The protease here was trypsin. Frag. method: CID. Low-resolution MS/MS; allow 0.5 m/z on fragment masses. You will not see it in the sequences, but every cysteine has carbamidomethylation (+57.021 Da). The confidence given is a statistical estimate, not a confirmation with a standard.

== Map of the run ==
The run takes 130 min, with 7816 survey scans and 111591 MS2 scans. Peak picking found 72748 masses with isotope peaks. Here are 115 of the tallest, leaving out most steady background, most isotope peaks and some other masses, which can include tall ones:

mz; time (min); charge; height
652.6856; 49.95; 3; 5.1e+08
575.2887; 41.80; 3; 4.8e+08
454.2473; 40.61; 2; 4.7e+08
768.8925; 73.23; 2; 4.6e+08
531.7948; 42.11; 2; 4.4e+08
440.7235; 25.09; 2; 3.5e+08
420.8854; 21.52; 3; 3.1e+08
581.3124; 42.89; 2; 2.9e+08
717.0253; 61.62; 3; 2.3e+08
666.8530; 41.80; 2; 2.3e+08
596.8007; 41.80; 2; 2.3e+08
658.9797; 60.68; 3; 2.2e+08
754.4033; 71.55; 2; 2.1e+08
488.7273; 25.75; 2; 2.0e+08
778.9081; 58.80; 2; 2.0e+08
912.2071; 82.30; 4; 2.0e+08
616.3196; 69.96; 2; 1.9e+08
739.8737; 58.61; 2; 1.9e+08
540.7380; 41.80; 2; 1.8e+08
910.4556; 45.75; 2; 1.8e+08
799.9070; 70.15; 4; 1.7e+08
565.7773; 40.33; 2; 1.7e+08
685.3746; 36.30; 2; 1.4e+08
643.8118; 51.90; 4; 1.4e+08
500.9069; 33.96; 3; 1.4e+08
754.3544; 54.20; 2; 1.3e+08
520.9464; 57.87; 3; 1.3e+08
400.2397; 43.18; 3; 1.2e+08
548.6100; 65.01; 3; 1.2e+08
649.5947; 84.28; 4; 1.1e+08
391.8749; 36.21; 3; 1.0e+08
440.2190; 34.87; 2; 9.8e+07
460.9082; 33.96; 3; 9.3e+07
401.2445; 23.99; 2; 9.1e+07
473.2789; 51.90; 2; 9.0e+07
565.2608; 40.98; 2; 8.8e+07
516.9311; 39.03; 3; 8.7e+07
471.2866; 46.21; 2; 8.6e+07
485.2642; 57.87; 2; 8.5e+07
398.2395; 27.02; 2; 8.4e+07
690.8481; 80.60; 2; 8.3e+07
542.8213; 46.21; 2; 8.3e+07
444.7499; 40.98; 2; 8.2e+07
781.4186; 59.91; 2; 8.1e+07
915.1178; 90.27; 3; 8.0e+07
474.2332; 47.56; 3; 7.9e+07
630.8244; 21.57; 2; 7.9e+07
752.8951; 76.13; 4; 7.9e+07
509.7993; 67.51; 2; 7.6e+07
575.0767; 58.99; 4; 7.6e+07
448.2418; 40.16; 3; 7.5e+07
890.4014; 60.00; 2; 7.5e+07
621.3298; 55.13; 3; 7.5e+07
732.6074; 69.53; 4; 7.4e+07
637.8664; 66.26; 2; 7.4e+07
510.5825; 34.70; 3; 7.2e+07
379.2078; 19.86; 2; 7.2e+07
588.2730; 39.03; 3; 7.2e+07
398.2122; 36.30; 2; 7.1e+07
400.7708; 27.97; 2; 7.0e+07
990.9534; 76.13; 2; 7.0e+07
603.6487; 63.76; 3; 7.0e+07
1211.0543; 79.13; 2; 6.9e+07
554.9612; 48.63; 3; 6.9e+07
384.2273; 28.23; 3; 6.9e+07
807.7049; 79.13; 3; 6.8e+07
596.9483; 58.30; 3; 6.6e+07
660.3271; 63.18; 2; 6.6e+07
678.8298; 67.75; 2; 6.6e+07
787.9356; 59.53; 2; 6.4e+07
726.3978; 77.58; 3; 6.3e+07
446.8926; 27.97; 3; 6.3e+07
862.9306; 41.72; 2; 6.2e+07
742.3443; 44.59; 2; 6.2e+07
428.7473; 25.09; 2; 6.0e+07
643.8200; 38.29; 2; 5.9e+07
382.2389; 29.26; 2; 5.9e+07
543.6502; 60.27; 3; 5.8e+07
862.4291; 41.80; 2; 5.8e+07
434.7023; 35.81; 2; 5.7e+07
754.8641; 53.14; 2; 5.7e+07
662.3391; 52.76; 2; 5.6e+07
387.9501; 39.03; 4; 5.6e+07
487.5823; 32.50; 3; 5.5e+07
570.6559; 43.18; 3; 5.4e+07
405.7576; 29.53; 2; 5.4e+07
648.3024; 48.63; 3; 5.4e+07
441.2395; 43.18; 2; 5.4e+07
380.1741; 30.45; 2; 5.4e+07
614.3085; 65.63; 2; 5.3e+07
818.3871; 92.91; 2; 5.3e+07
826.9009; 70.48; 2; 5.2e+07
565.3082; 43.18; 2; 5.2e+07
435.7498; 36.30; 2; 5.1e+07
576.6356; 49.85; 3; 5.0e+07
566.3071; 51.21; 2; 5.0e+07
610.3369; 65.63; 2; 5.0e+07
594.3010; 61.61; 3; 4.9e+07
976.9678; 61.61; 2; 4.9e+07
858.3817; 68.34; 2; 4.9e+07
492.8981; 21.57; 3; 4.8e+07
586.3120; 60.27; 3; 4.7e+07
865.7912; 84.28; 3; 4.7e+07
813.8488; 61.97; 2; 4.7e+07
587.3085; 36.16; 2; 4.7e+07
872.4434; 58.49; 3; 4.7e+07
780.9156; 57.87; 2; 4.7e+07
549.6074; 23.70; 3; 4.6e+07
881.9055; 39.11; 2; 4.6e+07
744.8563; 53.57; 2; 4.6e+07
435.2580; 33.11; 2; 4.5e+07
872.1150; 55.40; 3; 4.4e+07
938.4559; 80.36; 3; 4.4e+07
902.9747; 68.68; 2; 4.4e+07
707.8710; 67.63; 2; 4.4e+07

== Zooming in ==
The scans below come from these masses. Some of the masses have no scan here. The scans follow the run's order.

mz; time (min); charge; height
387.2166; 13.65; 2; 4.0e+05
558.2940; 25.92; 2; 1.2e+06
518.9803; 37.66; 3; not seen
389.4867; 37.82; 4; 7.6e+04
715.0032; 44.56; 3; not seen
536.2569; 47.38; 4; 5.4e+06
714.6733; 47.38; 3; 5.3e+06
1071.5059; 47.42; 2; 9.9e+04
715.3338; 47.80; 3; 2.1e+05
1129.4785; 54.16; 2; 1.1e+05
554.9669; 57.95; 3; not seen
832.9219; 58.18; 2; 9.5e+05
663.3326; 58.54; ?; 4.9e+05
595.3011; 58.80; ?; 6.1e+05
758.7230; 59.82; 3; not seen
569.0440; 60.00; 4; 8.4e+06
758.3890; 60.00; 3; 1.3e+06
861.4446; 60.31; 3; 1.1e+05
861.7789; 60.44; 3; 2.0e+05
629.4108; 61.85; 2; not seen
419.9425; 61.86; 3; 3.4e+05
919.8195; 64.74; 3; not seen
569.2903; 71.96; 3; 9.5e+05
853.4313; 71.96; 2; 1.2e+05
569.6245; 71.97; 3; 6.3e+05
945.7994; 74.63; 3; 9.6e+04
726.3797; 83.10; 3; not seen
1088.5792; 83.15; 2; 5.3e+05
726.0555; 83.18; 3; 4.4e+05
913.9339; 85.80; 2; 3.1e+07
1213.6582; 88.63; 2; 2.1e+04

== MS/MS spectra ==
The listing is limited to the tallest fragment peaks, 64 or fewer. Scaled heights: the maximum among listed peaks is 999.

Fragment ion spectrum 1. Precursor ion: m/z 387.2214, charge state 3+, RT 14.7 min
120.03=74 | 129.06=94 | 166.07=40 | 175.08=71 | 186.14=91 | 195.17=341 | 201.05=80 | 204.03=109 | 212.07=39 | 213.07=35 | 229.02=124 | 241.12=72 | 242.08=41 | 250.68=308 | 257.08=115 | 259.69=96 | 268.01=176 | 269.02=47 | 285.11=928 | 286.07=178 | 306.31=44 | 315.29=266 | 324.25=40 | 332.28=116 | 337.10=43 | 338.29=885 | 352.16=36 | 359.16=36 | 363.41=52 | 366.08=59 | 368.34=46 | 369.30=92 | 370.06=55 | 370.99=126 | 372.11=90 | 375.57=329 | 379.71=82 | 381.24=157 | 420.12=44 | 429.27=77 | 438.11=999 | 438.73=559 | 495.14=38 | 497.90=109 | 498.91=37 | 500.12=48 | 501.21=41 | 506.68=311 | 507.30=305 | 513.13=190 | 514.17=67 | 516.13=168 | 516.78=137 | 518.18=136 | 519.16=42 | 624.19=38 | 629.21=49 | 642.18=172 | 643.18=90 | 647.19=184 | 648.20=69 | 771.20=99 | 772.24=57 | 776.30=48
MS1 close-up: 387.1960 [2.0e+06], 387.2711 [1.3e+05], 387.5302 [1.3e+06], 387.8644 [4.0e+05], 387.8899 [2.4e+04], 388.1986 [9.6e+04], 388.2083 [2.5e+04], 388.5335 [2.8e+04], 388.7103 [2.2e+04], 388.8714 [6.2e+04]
Peak assignments: 268.01 is y5++; 647.19 is y6 +L; 324.25 is y6++; 438.73 is y8++ +KT; 516.13 is y10++ +GP; 186.14 is b2 +KG; 257.08 is b5++ +PKT; 506.68 is b10++; 338.29 is b10+++; 129.06 is y1-H2O; 315.29 is y6-H2O++; 497.90 is b10-H2O++; 381.24 is precursor-H2O+++; 648.20 is y6 iso1
Leading candidate: KGPKTLQSGDK with an M+1 precursor, probability 0.65; alternatively ERDIEQKLK with an M+1 precursor, probability 0.10
Different peptides fit this precursor.

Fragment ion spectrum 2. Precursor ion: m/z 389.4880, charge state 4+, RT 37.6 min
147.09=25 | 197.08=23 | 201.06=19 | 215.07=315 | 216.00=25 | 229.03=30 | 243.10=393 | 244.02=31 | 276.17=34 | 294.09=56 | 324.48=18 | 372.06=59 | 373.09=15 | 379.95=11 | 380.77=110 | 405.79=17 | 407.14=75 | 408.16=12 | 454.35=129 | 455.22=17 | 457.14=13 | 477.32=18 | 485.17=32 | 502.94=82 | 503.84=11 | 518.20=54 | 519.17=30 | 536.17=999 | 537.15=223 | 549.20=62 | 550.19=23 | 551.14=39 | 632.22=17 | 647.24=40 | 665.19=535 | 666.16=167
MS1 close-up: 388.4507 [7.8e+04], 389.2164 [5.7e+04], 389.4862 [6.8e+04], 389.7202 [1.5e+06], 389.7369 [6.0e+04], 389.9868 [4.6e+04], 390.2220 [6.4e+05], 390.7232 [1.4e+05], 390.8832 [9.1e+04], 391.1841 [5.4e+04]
Peak assignments: 147.09 is y1 +K; 502.94 is y9++; 276.17 is b5++; 454.35 is y8++ or b4
Leading candidate: KVEPPPPPKVPEIK, probability 0.90

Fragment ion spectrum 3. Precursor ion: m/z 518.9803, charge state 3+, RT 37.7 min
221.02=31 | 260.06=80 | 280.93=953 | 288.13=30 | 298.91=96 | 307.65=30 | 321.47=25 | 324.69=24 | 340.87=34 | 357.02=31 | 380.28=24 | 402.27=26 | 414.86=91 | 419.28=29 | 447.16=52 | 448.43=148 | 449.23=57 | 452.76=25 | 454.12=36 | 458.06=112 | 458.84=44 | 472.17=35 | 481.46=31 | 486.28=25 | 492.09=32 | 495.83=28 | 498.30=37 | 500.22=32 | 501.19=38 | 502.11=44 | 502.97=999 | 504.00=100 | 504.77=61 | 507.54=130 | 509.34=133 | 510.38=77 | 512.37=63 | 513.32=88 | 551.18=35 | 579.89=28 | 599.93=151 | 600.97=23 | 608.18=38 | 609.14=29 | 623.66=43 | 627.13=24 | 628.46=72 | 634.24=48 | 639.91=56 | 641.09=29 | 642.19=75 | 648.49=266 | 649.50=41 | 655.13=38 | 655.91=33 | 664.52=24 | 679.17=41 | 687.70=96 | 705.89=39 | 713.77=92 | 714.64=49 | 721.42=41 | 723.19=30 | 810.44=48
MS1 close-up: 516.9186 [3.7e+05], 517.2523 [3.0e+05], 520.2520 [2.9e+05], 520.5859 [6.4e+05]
Peak assignments: 260.06 is y2 +IK; 502.97 is y9++; 599.93 is y11++ +PP; 648.49 is b6 or b12++; 713.77 is y6 or y13++; 513.32 is precursor-H2O+++
Leading candidate: KVEPPPPPKVPEIK, probability 0.99

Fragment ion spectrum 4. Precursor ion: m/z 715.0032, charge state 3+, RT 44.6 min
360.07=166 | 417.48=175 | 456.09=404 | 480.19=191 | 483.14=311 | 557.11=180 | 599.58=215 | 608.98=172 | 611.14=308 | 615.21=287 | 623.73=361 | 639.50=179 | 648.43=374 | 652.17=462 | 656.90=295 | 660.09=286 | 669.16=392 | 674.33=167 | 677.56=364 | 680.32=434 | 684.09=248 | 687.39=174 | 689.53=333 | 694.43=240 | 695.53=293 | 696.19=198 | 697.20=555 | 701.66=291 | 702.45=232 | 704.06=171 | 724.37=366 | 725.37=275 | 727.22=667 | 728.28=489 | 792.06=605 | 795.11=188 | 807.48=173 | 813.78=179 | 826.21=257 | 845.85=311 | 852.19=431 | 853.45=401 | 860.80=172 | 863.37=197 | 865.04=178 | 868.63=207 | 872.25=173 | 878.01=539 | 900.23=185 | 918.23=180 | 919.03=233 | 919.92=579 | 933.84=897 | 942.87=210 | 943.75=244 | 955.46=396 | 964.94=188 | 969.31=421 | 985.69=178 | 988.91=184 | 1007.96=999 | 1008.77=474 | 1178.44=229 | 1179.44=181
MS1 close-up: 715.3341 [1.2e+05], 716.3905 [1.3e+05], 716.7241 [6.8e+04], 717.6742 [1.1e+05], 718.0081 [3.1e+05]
Peak assignments: 360.07 is y3 +ANR; 611.14 is y5 +NH; 724.37 is y6 +L; 852.19 is y7 +Q; 677.56 is y11++; 792.06 is y13++ +LN[+0.9840]; 878.01 is y15++ +GD; 1007.96 is y17++ +ME; 674.33 is b6; 918.23 is b8 +N[+0.9840]E; 1178.44 is b10 +ME; 480.19 is y4-NH3; 900.23 is b8-H2O; 919.03 is b16-H2O++; 1179.44 is b10 iso1
Leading candidate: KMEGDLN[+0.9840]EMEIQLNHANR, probability 0.95

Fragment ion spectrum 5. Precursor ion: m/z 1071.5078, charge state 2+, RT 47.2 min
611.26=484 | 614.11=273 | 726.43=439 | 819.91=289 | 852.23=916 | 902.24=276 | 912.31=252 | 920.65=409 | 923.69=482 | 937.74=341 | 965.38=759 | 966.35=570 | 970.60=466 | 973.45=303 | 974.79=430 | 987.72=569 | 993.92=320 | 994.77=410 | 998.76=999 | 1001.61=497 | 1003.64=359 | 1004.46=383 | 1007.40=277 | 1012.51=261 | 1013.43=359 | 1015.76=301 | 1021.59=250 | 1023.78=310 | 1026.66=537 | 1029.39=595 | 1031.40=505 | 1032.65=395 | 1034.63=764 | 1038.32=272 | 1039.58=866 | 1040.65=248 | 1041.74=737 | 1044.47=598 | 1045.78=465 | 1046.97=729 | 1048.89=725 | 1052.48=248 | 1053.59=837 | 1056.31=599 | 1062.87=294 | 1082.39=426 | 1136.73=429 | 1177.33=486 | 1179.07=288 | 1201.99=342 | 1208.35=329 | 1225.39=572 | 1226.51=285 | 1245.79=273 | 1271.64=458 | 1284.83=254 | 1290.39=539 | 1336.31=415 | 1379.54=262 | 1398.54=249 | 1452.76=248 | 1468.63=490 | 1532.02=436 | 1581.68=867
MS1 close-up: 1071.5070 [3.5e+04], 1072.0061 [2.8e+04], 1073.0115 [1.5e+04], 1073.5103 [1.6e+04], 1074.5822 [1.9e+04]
Peak assignments: 611.26 is y5; 852.23 is y7 +QL; 965.38 is y8 +I; 1225.39 is y10 +ME; 1468.63 is y12 +NE; 1581.68 is y13 +L; 1007.40 is y17++; 1177.33 is b10; 1290.39 is b11 +I; 966.35 is y8 iso1; 1226.51 is y10 iso1
Leading candidate: KMEGDLNEMEIQLNHANR, probability 0.90

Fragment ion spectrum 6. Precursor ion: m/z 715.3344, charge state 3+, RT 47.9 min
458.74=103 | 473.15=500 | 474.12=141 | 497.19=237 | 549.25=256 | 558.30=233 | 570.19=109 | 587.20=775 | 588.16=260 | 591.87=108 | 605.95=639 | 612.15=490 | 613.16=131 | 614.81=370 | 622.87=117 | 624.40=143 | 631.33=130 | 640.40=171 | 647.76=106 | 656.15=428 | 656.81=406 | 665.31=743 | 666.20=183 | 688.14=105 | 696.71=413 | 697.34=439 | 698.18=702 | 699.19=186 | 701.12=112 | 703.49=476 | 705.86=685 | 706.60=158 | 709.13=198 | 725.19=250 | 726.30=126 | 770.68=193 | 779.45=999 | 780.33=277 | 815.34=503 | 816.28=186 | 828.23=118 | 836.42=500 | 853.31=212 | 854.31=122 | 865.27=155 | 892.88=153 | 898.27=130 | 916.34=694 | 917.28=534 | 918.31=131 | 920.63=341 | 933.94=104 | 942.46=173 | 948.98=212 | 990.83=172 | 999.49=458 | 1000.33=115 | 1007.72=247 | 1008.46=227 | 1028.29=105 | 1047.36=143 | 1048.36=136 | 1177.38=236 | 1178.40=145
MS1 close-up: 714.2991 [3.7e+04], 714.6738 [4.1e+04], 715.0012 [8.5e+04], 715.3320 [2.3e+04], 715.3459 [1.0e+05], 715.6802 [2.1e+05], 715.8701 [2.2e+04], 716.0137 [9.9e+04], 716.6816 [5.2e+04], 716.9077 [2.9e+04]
Peak assignments: 497.19 is y4; 612.15 is y5 +N[+0.9840]; 725.19 is y6 +L; 853.31 is y7 +Q; 942.46 is y16++; 1007.72 is y17++ +M; 1177.38 is b10; 709.13 is precursor-H2O+++; 613.16 is y5 iso1; 726.30 is y6 iso1; 854.31 is y7 iso1; 1178.40 is b10 iso1
Leading candidate: KMEGDLNEMEIQLN[+0.9840]HANR with an M+1 precursor, probability 0.90

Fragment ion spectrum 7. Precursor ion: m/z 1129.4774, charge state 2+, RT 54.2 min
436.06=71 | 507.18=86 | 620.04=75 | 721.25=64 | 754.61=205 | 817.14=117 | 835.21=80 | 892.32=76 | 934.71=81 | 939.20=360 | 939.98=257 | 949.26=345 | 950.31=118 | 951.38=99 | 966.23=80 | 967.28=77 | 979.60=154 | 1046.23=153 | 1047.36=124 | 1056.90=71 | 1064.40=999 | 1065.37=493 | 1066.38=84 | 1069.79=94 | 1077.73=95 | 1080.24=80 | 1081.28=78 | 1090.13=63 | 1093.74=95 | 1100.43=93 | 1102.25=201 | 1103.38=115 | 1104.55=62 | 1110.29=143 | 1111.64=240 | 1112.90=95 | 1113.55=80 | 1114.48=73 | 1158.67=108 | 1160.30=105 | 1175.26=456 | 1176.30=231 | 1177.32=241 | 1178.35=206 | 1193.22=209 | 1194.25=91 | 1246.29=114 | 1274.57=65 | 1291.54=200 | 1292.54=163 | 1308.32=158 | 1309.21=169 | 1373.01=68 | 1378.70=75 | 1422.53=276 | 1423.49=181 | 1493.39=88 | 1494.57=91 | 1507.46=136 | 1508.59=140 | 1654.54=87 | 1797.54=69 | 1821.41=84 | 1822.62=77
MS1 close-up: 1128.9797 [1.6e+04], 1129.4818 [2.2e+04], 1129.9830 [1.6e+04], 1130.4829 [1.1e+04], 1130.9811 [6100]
Peak assignments: 436.06 is y3 +CTR; 507.18 is y4 +A; 620.04 is y5 +L; 721.25 is y6 +T; 892.32 is y8 +GN; 949.26 is y9 +G; 1064.40 is y10 +N[+0.9840]; 1177.32 is y11 +I; 1291.54 is y12 +N; 1493.39 is y14 +AM; 1797.54 is y17 +GSC; 979.60 is y18++ +C; 966.23 is b9; 1080.24 is b10 +N; 1193.22 is b11 +I; 1308.32 is b12 +N[+0.9840]; 1821.41 is b18; 1274.57 is y12-NH3; 817.14 is b8-H2O; 1175.26 is b11-H2O; 1422.53 is y13 or b14; 950.31 is y9 iso1; 1065.37 is y10 iso1; 1178.35 is y11 iso1; 1194.25 is b11 iso1; 1292.54 is y12 iso1; 1494.57 is y14 iso1
Leading candidate: EGICGSCAMNIN[+0.9840]GGNTLACTR with an M+1 precursor, probability 0.75; alternatively EGICGSCAMNIN[+0.9840]GGN[+0.9840]TLACTR, probability 0.05
The 1 Da shift has two readings: isotope or deamidation.

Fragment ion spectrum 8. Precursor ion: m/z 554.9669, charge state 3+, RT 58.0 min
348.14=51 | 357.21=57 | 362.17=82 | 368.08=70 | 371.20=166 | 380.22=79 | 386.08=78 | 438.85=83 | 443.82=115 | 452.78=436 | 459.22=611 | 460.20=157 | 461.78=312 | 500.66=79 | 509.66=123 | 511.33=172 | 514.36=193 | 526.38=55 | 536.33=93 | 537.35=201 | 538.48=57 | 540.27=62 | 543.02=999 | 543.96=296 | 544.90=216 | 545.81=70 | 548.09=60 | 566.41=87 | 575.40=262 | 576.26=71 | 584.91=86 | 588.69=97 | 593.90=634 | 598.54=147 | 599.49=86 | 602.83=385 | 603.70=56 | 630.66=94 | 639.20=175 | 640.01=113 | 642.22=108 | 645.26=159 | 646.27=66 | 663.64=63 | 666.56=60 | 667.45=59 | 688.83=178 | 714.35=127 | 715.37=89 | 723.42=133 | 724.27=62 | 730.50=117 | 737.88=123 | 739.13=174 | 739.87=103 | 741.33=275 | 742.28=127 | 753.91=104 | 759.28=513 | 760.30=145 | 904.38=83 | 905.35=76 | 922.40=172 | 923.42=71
Peak assignments: 459.22 is y5; 645.26 is y7 +SV; 380.22 is y8++ +N; 922.40 is y9 +Y; 461.78 is y9++; 511.33 is y10++ +V; 575.40 is y11++ +Q; 639.20 is y12++ +Q; 688.83 is y13++ +V; 739.87 is y14++ +T; 386.08 is b4; 642.22 is b6 +QQ; 741.33 is b7 +V; 904.38 is b8 +Y; 452.78 is b8++; 509.66 is b9++ +N; 602.83 is b11++ +SV; 723.42 is b14++ +GAL; 540.27 is y6-H2O; 368.08 is b4-H2O; 443.82 is b8-H2O++; 500.66 is b9-H2O++; 593.90 is b11-H2O++; 759.28 is y8 or b15++; 460.20 is y5 iso1; 646.27 is y7 iso1; 742.28 is b7 iso1; 923.42 is y9 iso1
Leading candidate: GQTVQQVYNSVGALAK, probability 0.99

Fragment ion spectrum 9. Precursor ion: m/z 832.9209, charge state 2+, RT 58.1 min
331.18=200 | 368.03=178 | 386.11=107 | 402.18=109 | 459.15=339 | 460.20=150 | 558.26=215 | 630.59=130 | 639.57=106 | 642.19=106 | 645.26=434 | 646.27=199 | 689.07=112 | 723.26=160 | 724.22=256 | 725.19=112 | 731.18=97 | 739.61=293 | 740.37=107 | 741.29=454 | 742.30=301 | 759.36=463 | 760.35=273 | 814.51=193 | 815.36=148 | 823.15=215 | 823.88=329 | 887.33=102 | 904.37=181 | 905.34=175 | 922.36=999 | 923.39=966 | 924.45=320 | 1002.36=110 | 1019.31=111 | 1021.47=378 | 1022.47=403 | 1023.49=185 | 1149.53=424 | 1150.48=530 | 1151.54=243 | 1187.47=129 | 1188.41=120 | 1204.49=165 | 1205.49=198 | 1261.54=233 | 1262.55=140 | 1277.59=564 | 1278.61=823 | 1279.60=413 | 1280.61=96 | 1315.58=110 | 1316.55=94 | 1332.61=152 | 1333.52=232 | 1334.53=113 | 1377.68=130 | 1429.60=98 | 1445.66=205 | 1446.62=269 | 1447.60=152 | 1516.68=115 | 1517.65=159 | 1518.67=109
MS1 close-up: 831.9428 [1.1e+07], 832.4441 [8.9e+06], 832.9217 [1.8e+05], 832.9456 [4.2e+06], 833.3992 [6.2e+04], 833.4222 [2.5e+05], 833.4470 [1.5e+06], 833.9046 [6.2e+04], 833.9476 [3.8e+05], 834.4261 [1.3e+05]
Peak assignments: 331.18 is y3 +LAK; 402.18 is y4 +A; 459.15 is y5 +G; 558.26 is y6 +V; 645.26 is y7 +S; 760.35 is y8 +N[+0.9840]; 923.39 is y9 +Y; 1022.47 is y10 +V; 1150.48 is y11 +Q; 1278.61 is y12 +Q; 1377.68 is y13 +V; 386.11 is b4; 642.19 is b6 +QQ; 741.29 is b7 +V; 904.37 is b8 +Y; 1019.31 is b9 +N[+0.9840]; 1205.49 is b11 +SV; 1333.52 is b13 +GA; 1446.62 is b14 +L; 1517.65 is b15 +A; 1261.54 is y12-NH3; 368.03 is b4-H2O; 723.26 is b7-H2O; 724.22 is b7-NH3; 887.33 is b8-NH3; 1002.36 is b9-NH3; 1187.47 is b11-H2O; 1315.58 is b13-H2O; 1429.60 is b14-NH3; 823.88 is precursor-H2O++; 646.27 is y7 iso1; 725.19 is b7-NH3 iso1; 924.45 is y9 iso1; 1023.49 is y10 iso1; 1151.54 is y11 iso1; 1188.41 is b11-H2O iso1; 1279.60 is y12 iso1; 1334.53 is b13 iso1; 1447.60 is b14 iso1; 1518.67 is b15 iso1
Leading candidate: GQTVQQVYN[+0.9840]SVGALAK with an M+1 precursor, probability 0.90

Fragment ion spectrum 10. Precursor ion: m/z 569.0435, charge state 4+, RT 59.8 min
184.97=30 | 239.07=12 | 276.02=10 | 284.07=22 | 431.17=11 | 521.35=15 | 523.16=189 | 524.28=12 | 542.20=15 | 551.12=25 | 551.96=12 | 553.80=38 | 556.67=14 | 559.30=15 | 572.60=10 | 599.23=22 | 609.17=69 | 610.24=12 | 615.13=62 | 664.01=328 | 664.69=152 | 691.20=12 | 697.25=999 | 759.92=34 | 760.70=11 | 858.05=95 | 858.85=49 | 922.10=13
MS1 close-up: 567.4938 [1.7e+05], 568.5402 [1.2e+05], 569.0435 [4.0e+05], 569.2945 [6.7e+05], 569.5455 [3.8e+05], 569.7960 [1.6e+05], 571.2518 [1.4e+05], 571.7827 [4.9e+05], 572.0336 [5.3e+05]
Peak assignments: 759.92 is y12++; 858.05 is y14++ +PV; 615.13 is y15+++ +Q; 664.01 is y16+++ +F; 697.25 is y17+++ +V; 184.97 is b2 +AL; 284.07 is b3 +V
Leading candidate: ALVFQPVTELKDQTDFEHR, probability 0.90

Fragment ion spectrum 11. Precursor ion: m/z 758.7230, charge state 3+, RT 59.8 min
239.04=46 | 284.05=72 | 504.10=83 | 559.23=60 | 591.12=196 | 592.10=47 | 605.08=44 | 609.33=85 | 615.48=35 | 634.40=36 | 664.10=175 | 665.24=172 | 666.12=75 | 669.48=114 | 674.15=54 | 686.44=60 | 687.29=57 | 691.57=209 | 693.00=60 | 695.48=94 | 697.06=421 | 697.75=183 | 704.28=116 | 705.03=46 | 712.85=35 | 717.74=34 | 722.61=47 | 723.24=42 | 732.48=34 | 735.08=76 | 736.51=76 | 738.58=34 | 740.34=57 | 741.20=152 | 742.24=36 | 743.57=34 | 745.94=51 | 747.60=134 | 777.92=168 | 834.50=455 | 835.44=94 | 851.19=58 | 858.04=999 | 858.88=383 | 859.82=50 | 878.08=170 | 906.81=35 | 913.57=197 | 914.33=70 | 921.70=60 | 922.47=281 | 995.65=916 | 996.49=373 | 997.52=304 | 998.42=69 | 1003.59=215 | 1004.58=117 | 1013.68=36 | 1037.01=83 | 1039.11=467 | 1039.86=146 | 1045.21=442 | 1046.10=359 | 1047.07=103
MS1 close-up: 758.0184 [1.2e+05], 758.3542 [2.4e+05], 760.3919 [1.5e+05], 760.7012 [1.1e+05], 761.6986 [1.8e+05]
Peak assignments: none made
Leading candidate: not identified

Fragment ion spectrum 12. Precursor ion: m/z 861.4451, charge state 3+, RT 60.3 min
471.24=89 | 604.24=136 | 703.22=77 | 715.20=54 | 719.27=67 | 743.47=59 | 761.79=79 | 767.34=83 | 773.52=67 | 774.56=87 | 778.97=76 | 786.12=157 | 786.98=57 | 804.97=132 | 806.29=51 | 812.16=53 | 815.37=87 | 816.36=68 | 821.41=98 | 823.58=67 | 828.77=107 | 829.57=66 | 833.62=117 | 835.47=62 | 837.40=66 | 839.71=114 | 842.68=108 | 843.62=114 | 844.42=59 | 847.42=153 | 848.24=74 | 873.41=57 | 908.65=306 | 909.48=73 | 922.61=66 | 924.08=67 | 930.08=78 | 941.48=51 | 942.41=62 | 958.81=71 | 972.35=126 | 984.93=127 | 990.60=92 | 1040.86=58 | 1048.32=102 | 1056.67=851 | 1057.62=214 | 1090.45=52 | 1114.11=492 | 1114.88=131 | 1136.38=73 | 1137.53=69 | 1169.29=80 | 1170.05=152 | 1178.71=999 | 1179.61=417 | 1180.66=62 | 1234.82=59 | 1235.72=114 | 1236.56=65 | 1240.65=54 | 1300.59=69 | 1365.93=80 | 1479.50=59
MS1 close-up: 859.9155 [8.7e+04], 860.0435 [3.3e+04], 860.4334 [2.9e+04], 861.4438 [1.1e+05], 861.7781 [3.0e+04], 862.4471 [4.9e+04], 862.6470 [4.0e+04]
Peak assignments: 604.24 is y6; 774.56 is y8 +AV; 873.41 is y9 +V; 1300.59 is y14; 719.27 is y15++ +H; 821.41 is y17++ +GF; 908.65 is y19++ +SS; 1056.67 is y22++ +PAQ; 1114.11 is y23++ +D; 1178.71 is y24++ +E; 786.12 is y24+++; 471.24 is b4; 767.34 is b7 +PAQ; 941.48 is b9 +SS; 837.40 is b8-NH3; 972.35 is y10 or y20++; 1170.05 is y24-NH3++ or y24-H2O++
Leading candidate: IIEDPAQSSGFHPSGSVVAVGTLTGR, probability 0.99

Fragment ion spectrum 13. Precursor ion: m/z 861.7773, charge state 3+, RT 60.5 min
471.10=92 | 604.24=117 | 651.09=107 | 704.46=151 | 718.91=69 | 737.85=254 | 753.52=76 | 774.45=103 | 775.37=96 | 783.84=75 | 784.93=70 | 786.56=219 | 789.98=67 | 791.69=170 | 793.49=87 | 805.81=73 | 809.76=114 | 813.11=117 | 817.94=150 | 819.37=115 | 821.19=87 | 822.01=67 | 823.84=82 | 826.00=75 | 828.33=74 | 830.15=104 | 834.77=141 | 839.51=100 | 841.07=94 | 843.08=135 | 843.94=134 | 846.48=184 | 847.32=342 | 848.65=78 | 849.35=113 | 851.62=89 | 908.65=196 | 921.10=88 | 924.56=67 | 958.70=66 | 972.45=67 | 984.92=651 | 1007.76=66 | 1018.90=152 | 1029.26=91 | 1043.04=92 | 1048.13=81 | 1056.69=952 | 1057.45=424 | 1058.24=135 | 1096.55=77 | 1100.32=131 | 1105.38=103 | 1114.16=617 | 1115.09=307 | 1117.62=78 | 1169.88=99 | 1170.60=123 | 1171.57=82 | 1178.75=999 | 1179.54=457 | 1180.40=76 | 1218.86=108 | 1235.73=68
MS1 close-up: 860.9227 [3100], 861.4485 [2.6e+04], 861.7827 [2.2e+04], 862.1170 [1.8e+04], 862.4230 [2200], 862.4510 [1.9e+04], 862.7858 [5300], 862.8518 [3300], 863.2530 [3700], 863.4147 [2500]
Peak assignments: 604.24 is y6; 774.45 is y8 +AV; 651.09 is y14++; 908.65 is y19++; 1056.69 is y22++ +PAQ; 1114.16 is y23++ +D; 1178.75 is y24++ +E; 471.10 is b4; 805.81 is b16++; 1018.90 is b21++; 924.56 is b9-NH3; 753.52 is b15-H2O++; 846.48 is b17-H2O++
Leading candidate: IIEDPAQSSGFHPSGSVVAVGTLTGR with an M+1 precursor, probability 0.85

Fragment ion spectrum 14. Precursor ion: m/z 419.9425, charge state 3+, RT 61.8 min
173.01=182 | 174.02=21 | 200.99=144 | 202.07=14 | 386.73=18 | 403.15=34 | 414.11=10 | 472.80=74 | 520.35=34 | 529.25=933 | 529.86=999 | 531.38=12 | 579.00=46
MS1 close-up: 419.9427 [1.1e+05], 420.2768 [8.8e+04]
Peak assignments: 472.80 is y9++; 529.25 is y10++ +L; 579.00 is y11++ +V; 200.99 is b2 +TV; 520.35 is y10-H2O++; 173.01 is a2
Leading candidate: TVLTALGTILKK, probability 0.90

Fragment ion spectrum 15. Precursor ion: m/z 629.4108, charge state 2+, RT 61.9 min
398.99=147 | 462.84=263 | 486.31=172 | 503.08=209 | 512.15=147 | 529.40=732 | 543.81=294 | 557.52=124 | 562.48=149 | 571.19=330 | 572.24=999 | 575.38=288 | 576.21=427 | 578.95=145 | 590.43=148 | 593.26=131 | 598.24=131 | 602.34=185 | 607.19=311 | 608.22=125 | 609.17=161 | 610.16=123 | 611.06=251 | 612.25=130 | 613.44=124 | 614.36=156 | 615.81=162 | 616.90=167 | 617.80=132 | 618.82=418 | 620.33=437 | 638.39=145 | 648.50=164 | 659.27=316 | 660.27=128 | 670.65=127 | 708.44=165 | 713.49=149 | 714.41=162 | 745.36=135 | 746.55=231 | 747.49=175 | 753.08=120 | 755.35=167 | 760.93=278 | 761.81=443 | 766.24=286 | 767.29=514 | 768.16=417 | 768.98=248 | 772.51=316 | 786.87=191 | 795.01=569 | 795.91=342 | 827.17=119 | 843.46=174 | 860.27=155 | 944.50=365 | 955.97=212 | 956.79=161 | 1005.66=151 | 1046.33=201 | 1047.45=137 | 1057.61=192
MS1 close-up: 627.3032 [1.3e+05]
Peak assignments: 602.34 is y5; 659.27 is y6 +G; 772.51 is y7 +L; 843.46 is y8 +A; 944.50 is y9 +T; 1057.61 is y10 +L; 529.40 is y10++; 578.95 is y11++ +V; 486.31 is b5; 638.39 is b7-H2O; 620.33 is precursor-H2O++; 660.27 is y6 iso1
Leading candidate: TVLTALGTILKK, probability 0.99

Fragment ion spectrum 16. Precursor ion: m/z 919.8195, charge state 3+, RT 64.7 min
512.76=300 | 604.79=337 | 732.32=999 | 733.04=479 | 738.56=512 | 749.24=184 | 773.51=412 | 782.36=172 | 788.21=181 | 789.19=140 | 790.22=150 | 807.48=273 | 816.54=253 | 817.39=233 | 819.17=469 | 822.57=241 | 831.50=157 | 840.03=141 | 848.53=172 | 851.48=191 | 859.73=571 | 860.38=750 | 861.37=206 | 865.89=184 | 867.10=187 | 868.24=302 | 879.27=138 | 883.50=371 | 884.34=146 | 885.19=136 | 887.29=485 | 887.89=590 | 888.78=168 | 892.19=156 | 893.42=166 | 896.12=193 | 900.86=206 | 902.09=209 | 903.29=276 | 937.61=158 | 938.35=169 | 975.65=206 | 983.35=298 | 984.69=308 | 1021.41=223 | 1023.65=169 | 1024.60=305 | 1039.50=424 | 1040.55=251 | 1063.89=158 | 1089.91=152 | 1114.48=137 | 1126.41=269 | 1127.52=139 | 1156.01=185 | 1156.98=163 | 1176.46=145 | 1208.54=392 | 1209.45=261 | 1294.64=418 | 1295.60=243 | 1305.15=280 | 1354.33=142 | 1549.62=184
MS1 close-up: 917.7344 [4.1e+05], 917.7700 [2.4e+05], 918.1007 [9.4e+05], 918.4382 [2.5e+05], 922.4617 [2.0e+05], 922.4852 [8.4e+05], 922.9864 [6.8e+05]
Peak assignments: 1024.60 is y10; 512.76 is y10++; 1208.54 is y12 +PS; 604.79 is y12++; 732.32 is y15++ +PGT; 816.54 is y17++ +PA; 860.38 is y18++ +S; 938.35 is y20++ +GV; 782.36 is b8; 883.50 is b9 +T; 1039.50 is b11 +GV; 1126.41 is b12 +S; 1294.64 is b14 +PA; 1549.62 is b17 +PGT; 1021.41 is b11-H2O; 884.34 is b9 iso1; 1040.55 is b11 iso1; 1127.52 is b12 iso1; 1209.45 is y12 iso1; 1295.60 is b14 iso1
Leading candidate: QVEALGLATGVSPAPGTPSPPPAATVTDR, probability 0.90

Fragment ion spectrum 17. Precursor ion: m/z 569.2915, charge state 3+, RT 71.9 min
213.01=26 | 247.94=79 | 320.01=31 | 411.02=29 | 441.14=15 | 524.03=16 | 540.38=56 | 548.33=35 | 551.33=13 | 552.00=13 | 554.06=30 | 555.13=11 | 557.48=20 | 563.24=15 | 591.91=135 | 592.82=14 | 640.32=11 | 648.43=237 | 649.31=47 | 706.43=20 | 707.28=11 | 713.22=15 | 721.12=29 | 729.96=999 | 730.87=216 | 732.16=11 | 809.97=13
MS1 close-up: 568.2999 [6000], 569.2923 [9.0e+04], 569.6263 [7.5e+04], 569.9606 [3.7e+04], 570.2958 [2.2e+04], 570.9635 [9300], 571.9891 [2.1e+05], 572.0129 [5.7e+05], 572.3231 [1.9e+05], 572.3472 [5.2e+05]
Peak assignments: 554.06 is y4; 548.33 is y9++; 591.91 is y10++ +S; 648.43 is y11++ +L; 729.96 is y12++ +Y; 247.94 is b2 +SC; 411.02 is b3 +Y; 555.13 is y4 iso1
Leading candidate: SCYLSSLDLLLEHR, probability 0.99

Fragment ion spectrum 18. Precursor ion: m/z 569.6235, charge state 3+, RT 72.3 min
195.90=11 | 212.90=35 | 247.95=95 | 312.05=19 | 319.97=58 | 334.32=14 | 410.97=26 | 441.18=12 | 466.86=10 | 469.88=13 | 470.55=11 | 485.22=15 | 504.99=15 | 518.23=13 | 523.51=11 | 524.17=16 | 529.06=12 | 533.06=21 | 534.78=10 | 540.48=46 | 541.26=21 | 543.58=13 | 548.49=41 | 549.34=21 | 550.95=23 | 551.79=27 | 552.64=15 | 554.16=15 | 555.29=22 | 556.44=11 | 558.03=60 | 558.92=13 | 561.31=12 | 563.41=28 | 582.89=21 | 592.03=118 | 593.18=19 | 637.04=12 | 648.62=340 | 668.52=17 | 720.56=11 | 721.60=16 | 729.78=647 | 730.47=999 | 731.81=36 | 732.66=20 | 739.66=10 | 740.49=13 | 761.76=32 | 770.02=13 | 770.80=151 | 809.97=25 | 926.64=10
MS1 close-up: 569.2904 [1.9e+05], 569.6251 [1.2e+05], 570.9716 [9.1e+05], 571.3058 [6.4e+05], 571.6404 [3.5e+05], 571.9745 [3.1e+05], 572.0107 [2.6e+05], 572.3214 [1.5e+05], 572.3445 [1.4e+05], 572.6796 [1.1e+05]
Peak assignments: 548.49 is y9++; 592.03 is y10++ +S; 648.62 is y11++ +L; 729.78 is y12++ +Y; 809.97 is y13++ +C; 247.95 is b2 +SC; 410.97 is b3 +Y; 582.89 is y10-H2O++; 563.41 is precursor-H2O+++
Leading candidate: SCYLSSLDLLLEHR with an M+1 precursor, probability 0.90

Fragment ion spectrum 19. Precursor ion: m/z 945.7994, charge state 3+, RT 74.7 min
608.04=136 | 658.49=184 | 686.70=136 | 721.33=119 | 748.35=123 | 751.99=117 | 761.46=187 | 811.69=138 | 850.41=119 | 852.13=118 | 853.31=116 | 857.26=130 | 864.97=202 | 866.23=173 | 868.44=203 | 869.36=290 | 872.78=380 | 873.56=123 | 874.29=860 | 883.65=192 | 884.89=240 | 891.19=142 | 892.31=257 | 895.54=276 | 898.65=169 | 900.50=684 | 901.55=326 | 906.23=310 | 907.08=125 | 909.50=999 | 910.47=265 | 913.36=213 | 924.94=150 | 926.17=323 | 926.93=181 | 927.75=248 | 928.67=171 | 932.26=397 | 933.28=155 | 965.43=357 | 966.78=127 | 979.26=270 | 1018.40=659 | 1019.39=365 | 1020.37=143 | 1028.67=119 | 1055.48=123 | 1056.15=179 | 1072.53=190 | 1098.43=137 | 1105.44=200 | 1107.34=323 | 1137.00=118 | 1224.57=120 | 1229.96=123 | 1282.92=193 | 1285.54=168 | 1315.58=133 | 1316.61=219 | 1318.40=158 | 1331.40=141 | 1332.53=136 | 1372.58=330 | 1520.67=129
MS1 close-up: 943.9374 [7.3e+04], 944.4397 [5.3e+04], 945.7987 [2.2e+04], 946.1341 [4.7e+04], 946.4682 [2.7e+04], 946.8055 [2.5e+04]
Peak assignments: 721.33 is y7; 1018.40 is y10 +PSL; 1105.44 is y11 +S; 1315.58 is y13 +PL; 658.49 is y13++; 1372.58 is y14 +G; 686.70 is y14++; 1318.40 is y24++; 1072.53 is b9; 1520.67 is b13; 909.50 is b16++ +PLS; 1137.00 is b21++; 900.50 is b16-H2O++; 1019.39 is y10 iso1
Leading candidate: QAYHEINTDLFMGPLSPSLSAESSLK, probability 0.90

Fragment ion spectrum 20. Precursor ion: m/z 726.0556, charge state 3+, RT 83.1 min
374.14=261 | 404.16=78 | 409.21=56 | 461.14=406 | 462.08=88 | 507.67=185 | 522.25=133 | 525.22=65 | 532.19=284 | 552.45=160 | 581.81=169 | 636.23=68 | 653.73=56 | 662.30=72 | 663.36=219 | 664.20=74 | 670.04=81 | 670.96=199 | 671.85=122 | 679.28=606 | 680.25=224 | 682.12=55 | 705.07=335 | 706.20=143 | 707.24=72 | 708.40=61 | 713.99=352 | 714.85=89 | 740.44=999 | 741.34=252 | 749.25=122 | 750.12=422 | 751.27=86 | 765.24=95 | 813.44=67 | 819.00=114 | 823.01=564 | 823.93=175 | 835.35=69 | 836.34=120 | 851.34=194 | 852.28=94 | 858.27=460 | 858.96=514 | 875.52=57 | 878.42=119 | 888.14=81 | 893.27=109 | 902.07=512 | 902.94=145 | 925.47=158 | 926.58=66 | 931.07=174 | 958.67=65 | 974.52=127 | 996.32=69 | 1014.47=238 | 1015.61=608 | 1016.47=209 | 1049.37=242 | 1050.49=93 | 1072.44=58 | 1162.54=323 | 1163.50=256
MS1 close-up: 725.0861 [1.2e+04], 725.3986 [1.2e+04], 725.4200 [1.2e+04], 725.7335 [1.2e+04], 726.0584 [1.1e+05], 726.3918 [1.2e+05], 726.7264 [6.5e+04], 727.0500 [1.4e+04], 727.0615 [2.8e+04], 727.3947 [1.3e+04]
Peak assignments: 374.14 is y3 +NIK; 461.14 is y4 +S; 532.19 is y5 +A; 679.28 is y6 +F; 750.12 is y7 +A; 851.34 is y8 +T; 1014.47 is y9 +Y; 507.67 is y9++; 409.21 is b4; 522.25 is b5 +L; 1049.37 is b10; 525.22 is b10++; 1162.54 is b11 +I; 581.81 is b11++; 663.36 is b12++ +Y; 713.99 is b13++ +T; 749.25 is b14++ +A; 823.01 is b15++ +F; 858.27 is b16++ +A; 902.07 is b17++ +S; 1015.61 is b19++ +NI; 662.30 is y6-NH3; 996.32 is y9-H2O; 875.52 is y16-H2O++; 740.44 is b14-H2O++; 835.35 is a8; 974.52 is y18-H2O++ or b9-H2O; 462.08 is y4 iso1; 680.25 is y6 iso1; 751.27 is y7 iso1; 852.28 is y8 iso1; 1050.49 is b10 iso1; 1163.50 is b11 iso1
Leading candidate: IPVVLPEDEGIYTAFASNIK, probability 0.99

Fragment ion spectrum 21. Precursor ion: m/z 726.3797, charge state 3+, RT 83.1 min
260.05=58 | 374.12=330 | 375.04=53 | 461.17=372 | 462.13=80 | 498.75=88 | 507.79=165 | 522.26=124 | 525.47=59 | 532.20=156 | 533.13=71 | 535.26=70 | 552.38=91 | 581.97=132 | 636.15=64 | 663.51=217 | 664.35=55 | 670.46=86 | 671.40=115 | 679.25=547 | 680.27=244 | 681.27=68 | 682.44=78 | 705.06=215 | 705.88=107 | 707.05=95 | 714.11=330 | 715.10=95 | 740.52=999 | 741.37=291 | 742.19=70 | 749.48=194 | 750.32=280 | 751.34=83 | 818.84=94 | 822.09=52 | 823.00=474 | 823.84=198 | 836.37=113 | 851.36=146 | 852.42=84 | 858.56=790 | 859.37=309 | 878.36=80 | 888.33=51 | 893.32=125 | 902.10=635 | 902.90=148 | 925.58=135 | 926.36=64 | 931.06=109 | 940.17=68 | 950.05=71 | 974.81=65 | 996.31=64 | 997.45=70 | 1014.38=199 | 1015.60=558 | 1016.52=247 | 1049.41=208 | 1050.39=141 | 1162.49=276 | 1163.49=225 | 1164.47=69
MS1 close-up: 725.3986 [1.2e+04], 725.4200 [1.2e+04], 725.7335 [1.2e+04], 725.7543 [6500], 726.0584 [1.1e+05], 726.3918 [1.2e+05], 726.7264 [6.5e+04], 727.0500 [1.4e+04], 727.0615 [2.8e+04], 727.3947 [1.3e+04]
Peak assignments: 260.05 is y2 +IK; 374.12 is y3 +N; 461.17 is y4 +S; 532.20 is y5 +A; 679.25 is y6 +F; 750.32 is y7 +A; 851.36 is y8 +T; 1014.38 is y9 +Y; 507.79 is y9++; 522.26 is b5; 1049.41 is b10; 1162.49 is b11 +I; 581.97 is b11++; 663.51 is b12++ +Y; 714.11 is b13++ +T; 749.48 is b14++ +A; 823.00 is b15++ +F; 858.56 is b16++ +A; 902.10 is b17++ +S; 1015.60 is b19++ +NI; 996.31 is y9-H2O; 997.45 is y9-NH3; 818.84 is y15-H2O++; 740.52 is b14-H2O++; 950.05 is b18-H2O++; 375.04 is y3 iso1; 462.13 is y4 iso1; 533.13 is y5 iso1; 680.27 is y6 iso1; 751.34 is y7 iso1; 852.42 is y8 iso1; 1050.39 is b10 iso1; 1163.49 is b11 iso1
Leading candidate: IPVVLPEDEGIYTAFASNIK with an M+1 precursor, probability 0.85

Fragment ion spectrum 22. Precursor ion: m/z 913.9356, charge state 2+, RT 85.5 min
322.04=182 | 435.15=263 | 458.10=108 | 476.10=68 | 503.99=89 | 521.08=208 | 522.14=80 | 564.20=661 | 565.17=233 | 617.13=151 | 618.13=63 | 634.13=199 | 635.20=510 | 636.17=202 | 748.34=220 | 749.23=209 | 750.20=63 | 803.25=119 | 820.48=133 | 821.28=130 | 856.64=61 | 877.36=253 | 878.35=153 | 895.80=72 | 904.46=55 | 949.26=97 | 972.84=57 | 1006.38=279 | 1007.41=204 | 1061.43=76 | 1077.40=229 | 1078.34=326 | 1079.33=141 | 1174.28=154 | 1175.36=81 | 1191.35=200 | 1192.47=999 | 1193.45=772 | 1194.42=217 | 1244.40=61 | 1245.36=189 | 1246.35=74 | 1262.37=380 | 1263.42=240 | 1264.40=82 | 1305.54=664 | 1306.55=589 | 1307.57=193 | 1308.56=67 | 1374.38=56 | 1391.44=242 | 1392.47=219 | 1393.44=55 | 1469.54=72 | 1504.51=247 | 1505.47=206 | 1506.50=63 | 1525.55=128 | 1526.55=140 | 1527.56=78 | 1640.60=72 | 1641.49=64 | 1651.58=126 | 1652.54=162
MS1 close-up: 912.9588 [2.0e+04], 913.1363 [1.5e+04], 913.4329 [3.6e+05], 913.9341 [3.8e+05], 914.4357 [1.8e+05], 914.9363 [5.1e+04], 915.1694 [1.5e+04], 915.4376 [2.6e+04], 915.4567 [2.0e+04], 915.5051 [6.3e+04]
Peak assignments: 322.04 is y2 +FR; 435.15 is y3 +I; 564.20 is y4 +E; 635.20 is y5 +A; 748.34 is y6 +L; 877.36 is y7 +E; 1006.38 is y8 +E; 1077.40 is y9 +A; 1192.47 is y10 +D; 1305.54 is y11 +I; 1525.55 is y13 +GY; 1640.60 is y14 +D; 856.64 is y15++ +A; 521.08 is b5; 634.13 is b6 +I; 749.23 is b7 +D; 949.26 is b9 +AE; 1078.34 is b10 +E; 1191.35 is b11 +L; 1262.37 is b12 +A; 1391.44 is b13 +E; 1504.51 is b14 +I; 1651.58 is b15 +F; 617.13 is b6-NH3; 803.25 is b8-NH3; 1061.43 is b10-NH3; 1174.28 is b11-NH3; 1244.40 is b12-H2O; 1245.36 is b12-NH3; 1374.38 is b13-NH3; 503.99 is b5-NH3 or y8++; 904.46 is precursor-H2O++; 522.14 is b5 iso1; 565.17 is y4 iso1; 636.17 is y5 iso1; 750.20 is b7 iso1; 878.35 is y7 iso1; 1007.41 is y8 iso1; 1079.33 is b10 iso1; 1175.36 is b11-NH3 iso1; 1193.45 is y10 iso1; 1246.35 is b12-NH3 iso1; 1263.42 is b12 iso1; 1306.55 is y11 iso1; 1392.47 is b13 iso1; 1505.47 is b14 iso1; 1526.55 is y13 iso1; 1641.49 is y14 iso1
Leading candidate: NADGYIDAEELAEIFR with an M+1 precursor, probability 0.90; alternatively ELYEIETAQWEIM[+15.9949]R, probability 0.05
Different peptides fit this precursor.

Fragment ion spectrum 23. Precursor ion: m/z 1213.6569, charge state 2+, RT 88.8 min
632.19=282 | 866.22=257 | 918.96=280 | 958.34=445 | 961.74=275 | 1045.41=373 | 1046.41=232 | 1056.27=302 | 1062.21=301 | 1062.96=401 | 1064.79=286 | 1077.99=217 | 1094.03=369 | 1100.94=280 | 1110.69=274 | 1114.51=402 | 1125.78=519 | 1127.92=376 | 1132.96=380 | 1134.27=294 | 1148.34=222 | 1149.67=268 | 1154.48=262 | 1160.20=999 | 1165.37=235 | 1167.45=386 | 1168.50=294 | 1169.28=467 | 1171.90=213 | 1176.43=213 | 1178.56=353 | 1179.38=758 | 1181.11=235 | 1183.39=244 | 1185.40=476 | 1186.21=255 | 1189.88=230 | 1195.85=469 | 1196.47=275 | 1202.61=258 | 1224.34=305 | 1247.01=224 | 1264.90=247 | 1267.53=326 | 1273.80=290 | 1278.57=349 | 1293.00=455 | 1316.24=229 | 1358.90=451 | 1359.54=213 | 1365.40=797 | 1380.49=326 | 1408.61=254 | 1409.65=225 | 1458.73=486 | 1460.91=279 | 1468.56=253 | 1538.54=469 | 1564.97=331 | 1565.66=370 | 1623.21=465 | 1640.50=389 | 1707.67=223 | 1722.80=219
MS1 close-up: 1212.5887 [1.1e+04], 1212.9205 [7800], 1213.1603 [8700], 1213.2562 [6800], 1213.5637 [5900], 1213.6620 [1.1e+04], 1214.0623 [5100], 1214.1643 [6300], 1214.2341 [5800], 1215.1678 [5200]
Peak assignments: 958.34 is y9; 1045.41 is y10 +S; 1408.61 is y13 +HLL; 918.96 is y17++; 1154.48 is b10; 1267.53 is b11 +L; 1046.41 is y10 iso1; 1409.65 is y13 iso1
Leading candidate: LLQYADALEHLLSTGQGVVLER with an M+1 precursor, probability 0.35

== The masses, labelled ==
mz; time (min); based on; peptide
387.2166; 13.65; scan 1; KGPKTLQSGDK with an M+1 precursor (uncertain)
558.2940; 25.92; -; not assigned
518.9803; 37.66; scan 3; KVEPPPPPKVPEIK
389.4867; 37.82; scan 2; KVEPPPPPKVPEIK
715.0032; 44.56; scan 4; KMEGDLN[+0.9840]EMEIQLNHANR
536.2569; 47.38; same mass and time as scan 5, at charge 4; KMEGDLNEMEIQLNHANR
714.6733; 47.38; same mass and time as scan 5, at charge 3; KMEGDLNEMEIQLNHANR
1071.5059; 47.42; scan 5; KMEGDLNEMEIQLNHANR
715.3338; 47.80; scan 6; KMEGDLNEMEIQLN[+0.9840]HANR with an M+1 precursor
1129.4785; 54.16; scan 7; EGICGSCAMNIN[+0.9840]GGNTLACTR with an M+1 precursor (uncertain)
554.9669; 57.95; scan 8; GQTVQQVYNSVGALAK
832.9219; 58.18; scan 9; GQTVQQVYN[+0.9840]SVGALAK with an M+1 precursor
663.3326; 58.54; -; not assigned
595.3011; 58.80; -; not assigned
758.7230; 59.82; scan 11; not assigned
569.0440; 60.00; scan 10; ALVFQPVTELKDQTDFEHR
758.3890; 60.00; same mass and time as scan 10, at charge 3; ALVFQPVTELKDQTDFEHR
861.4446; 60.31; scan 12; IIEDPAQSSGFHPSGSVVAVGTLTGR
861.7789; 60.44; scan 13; IIEDPAQSSGFHPSGSVVAVGTLTGR with an M+1 precursor
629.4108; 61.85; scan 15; TVLTALGTILKK
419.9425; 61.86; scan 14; TVLTALGTILKK
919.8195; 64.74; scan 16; QVEALGLATGVSPAPGTPSPPPAATVTDR
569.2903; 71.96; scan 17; SCYLSSLDLLLEHR
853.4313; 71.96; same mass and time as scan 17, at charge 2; SCYLSSLDLLLEHR
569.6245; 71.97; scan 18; SCYLSSLDLLLEHR with an M+1 precursor
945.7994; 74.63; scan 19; QAYHEINTDLFMGPLSPSLSAESSLK
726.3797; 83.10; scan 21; IPVVLPEDEGIYTAFASNIK with an M+1 precursor
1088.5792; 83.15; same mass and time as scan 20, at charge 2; IPVVLPEDEGIYTAFASNIK
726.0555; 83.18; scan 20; IPVVLPEDEGIYTAFASNIK
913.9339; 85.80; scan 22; NADGYIDAEELAEIFR with an M+1 precursor
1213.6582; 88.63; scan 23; LLQYADALEHLLSTGQGVVLER with an M+1 precursor (only a guess)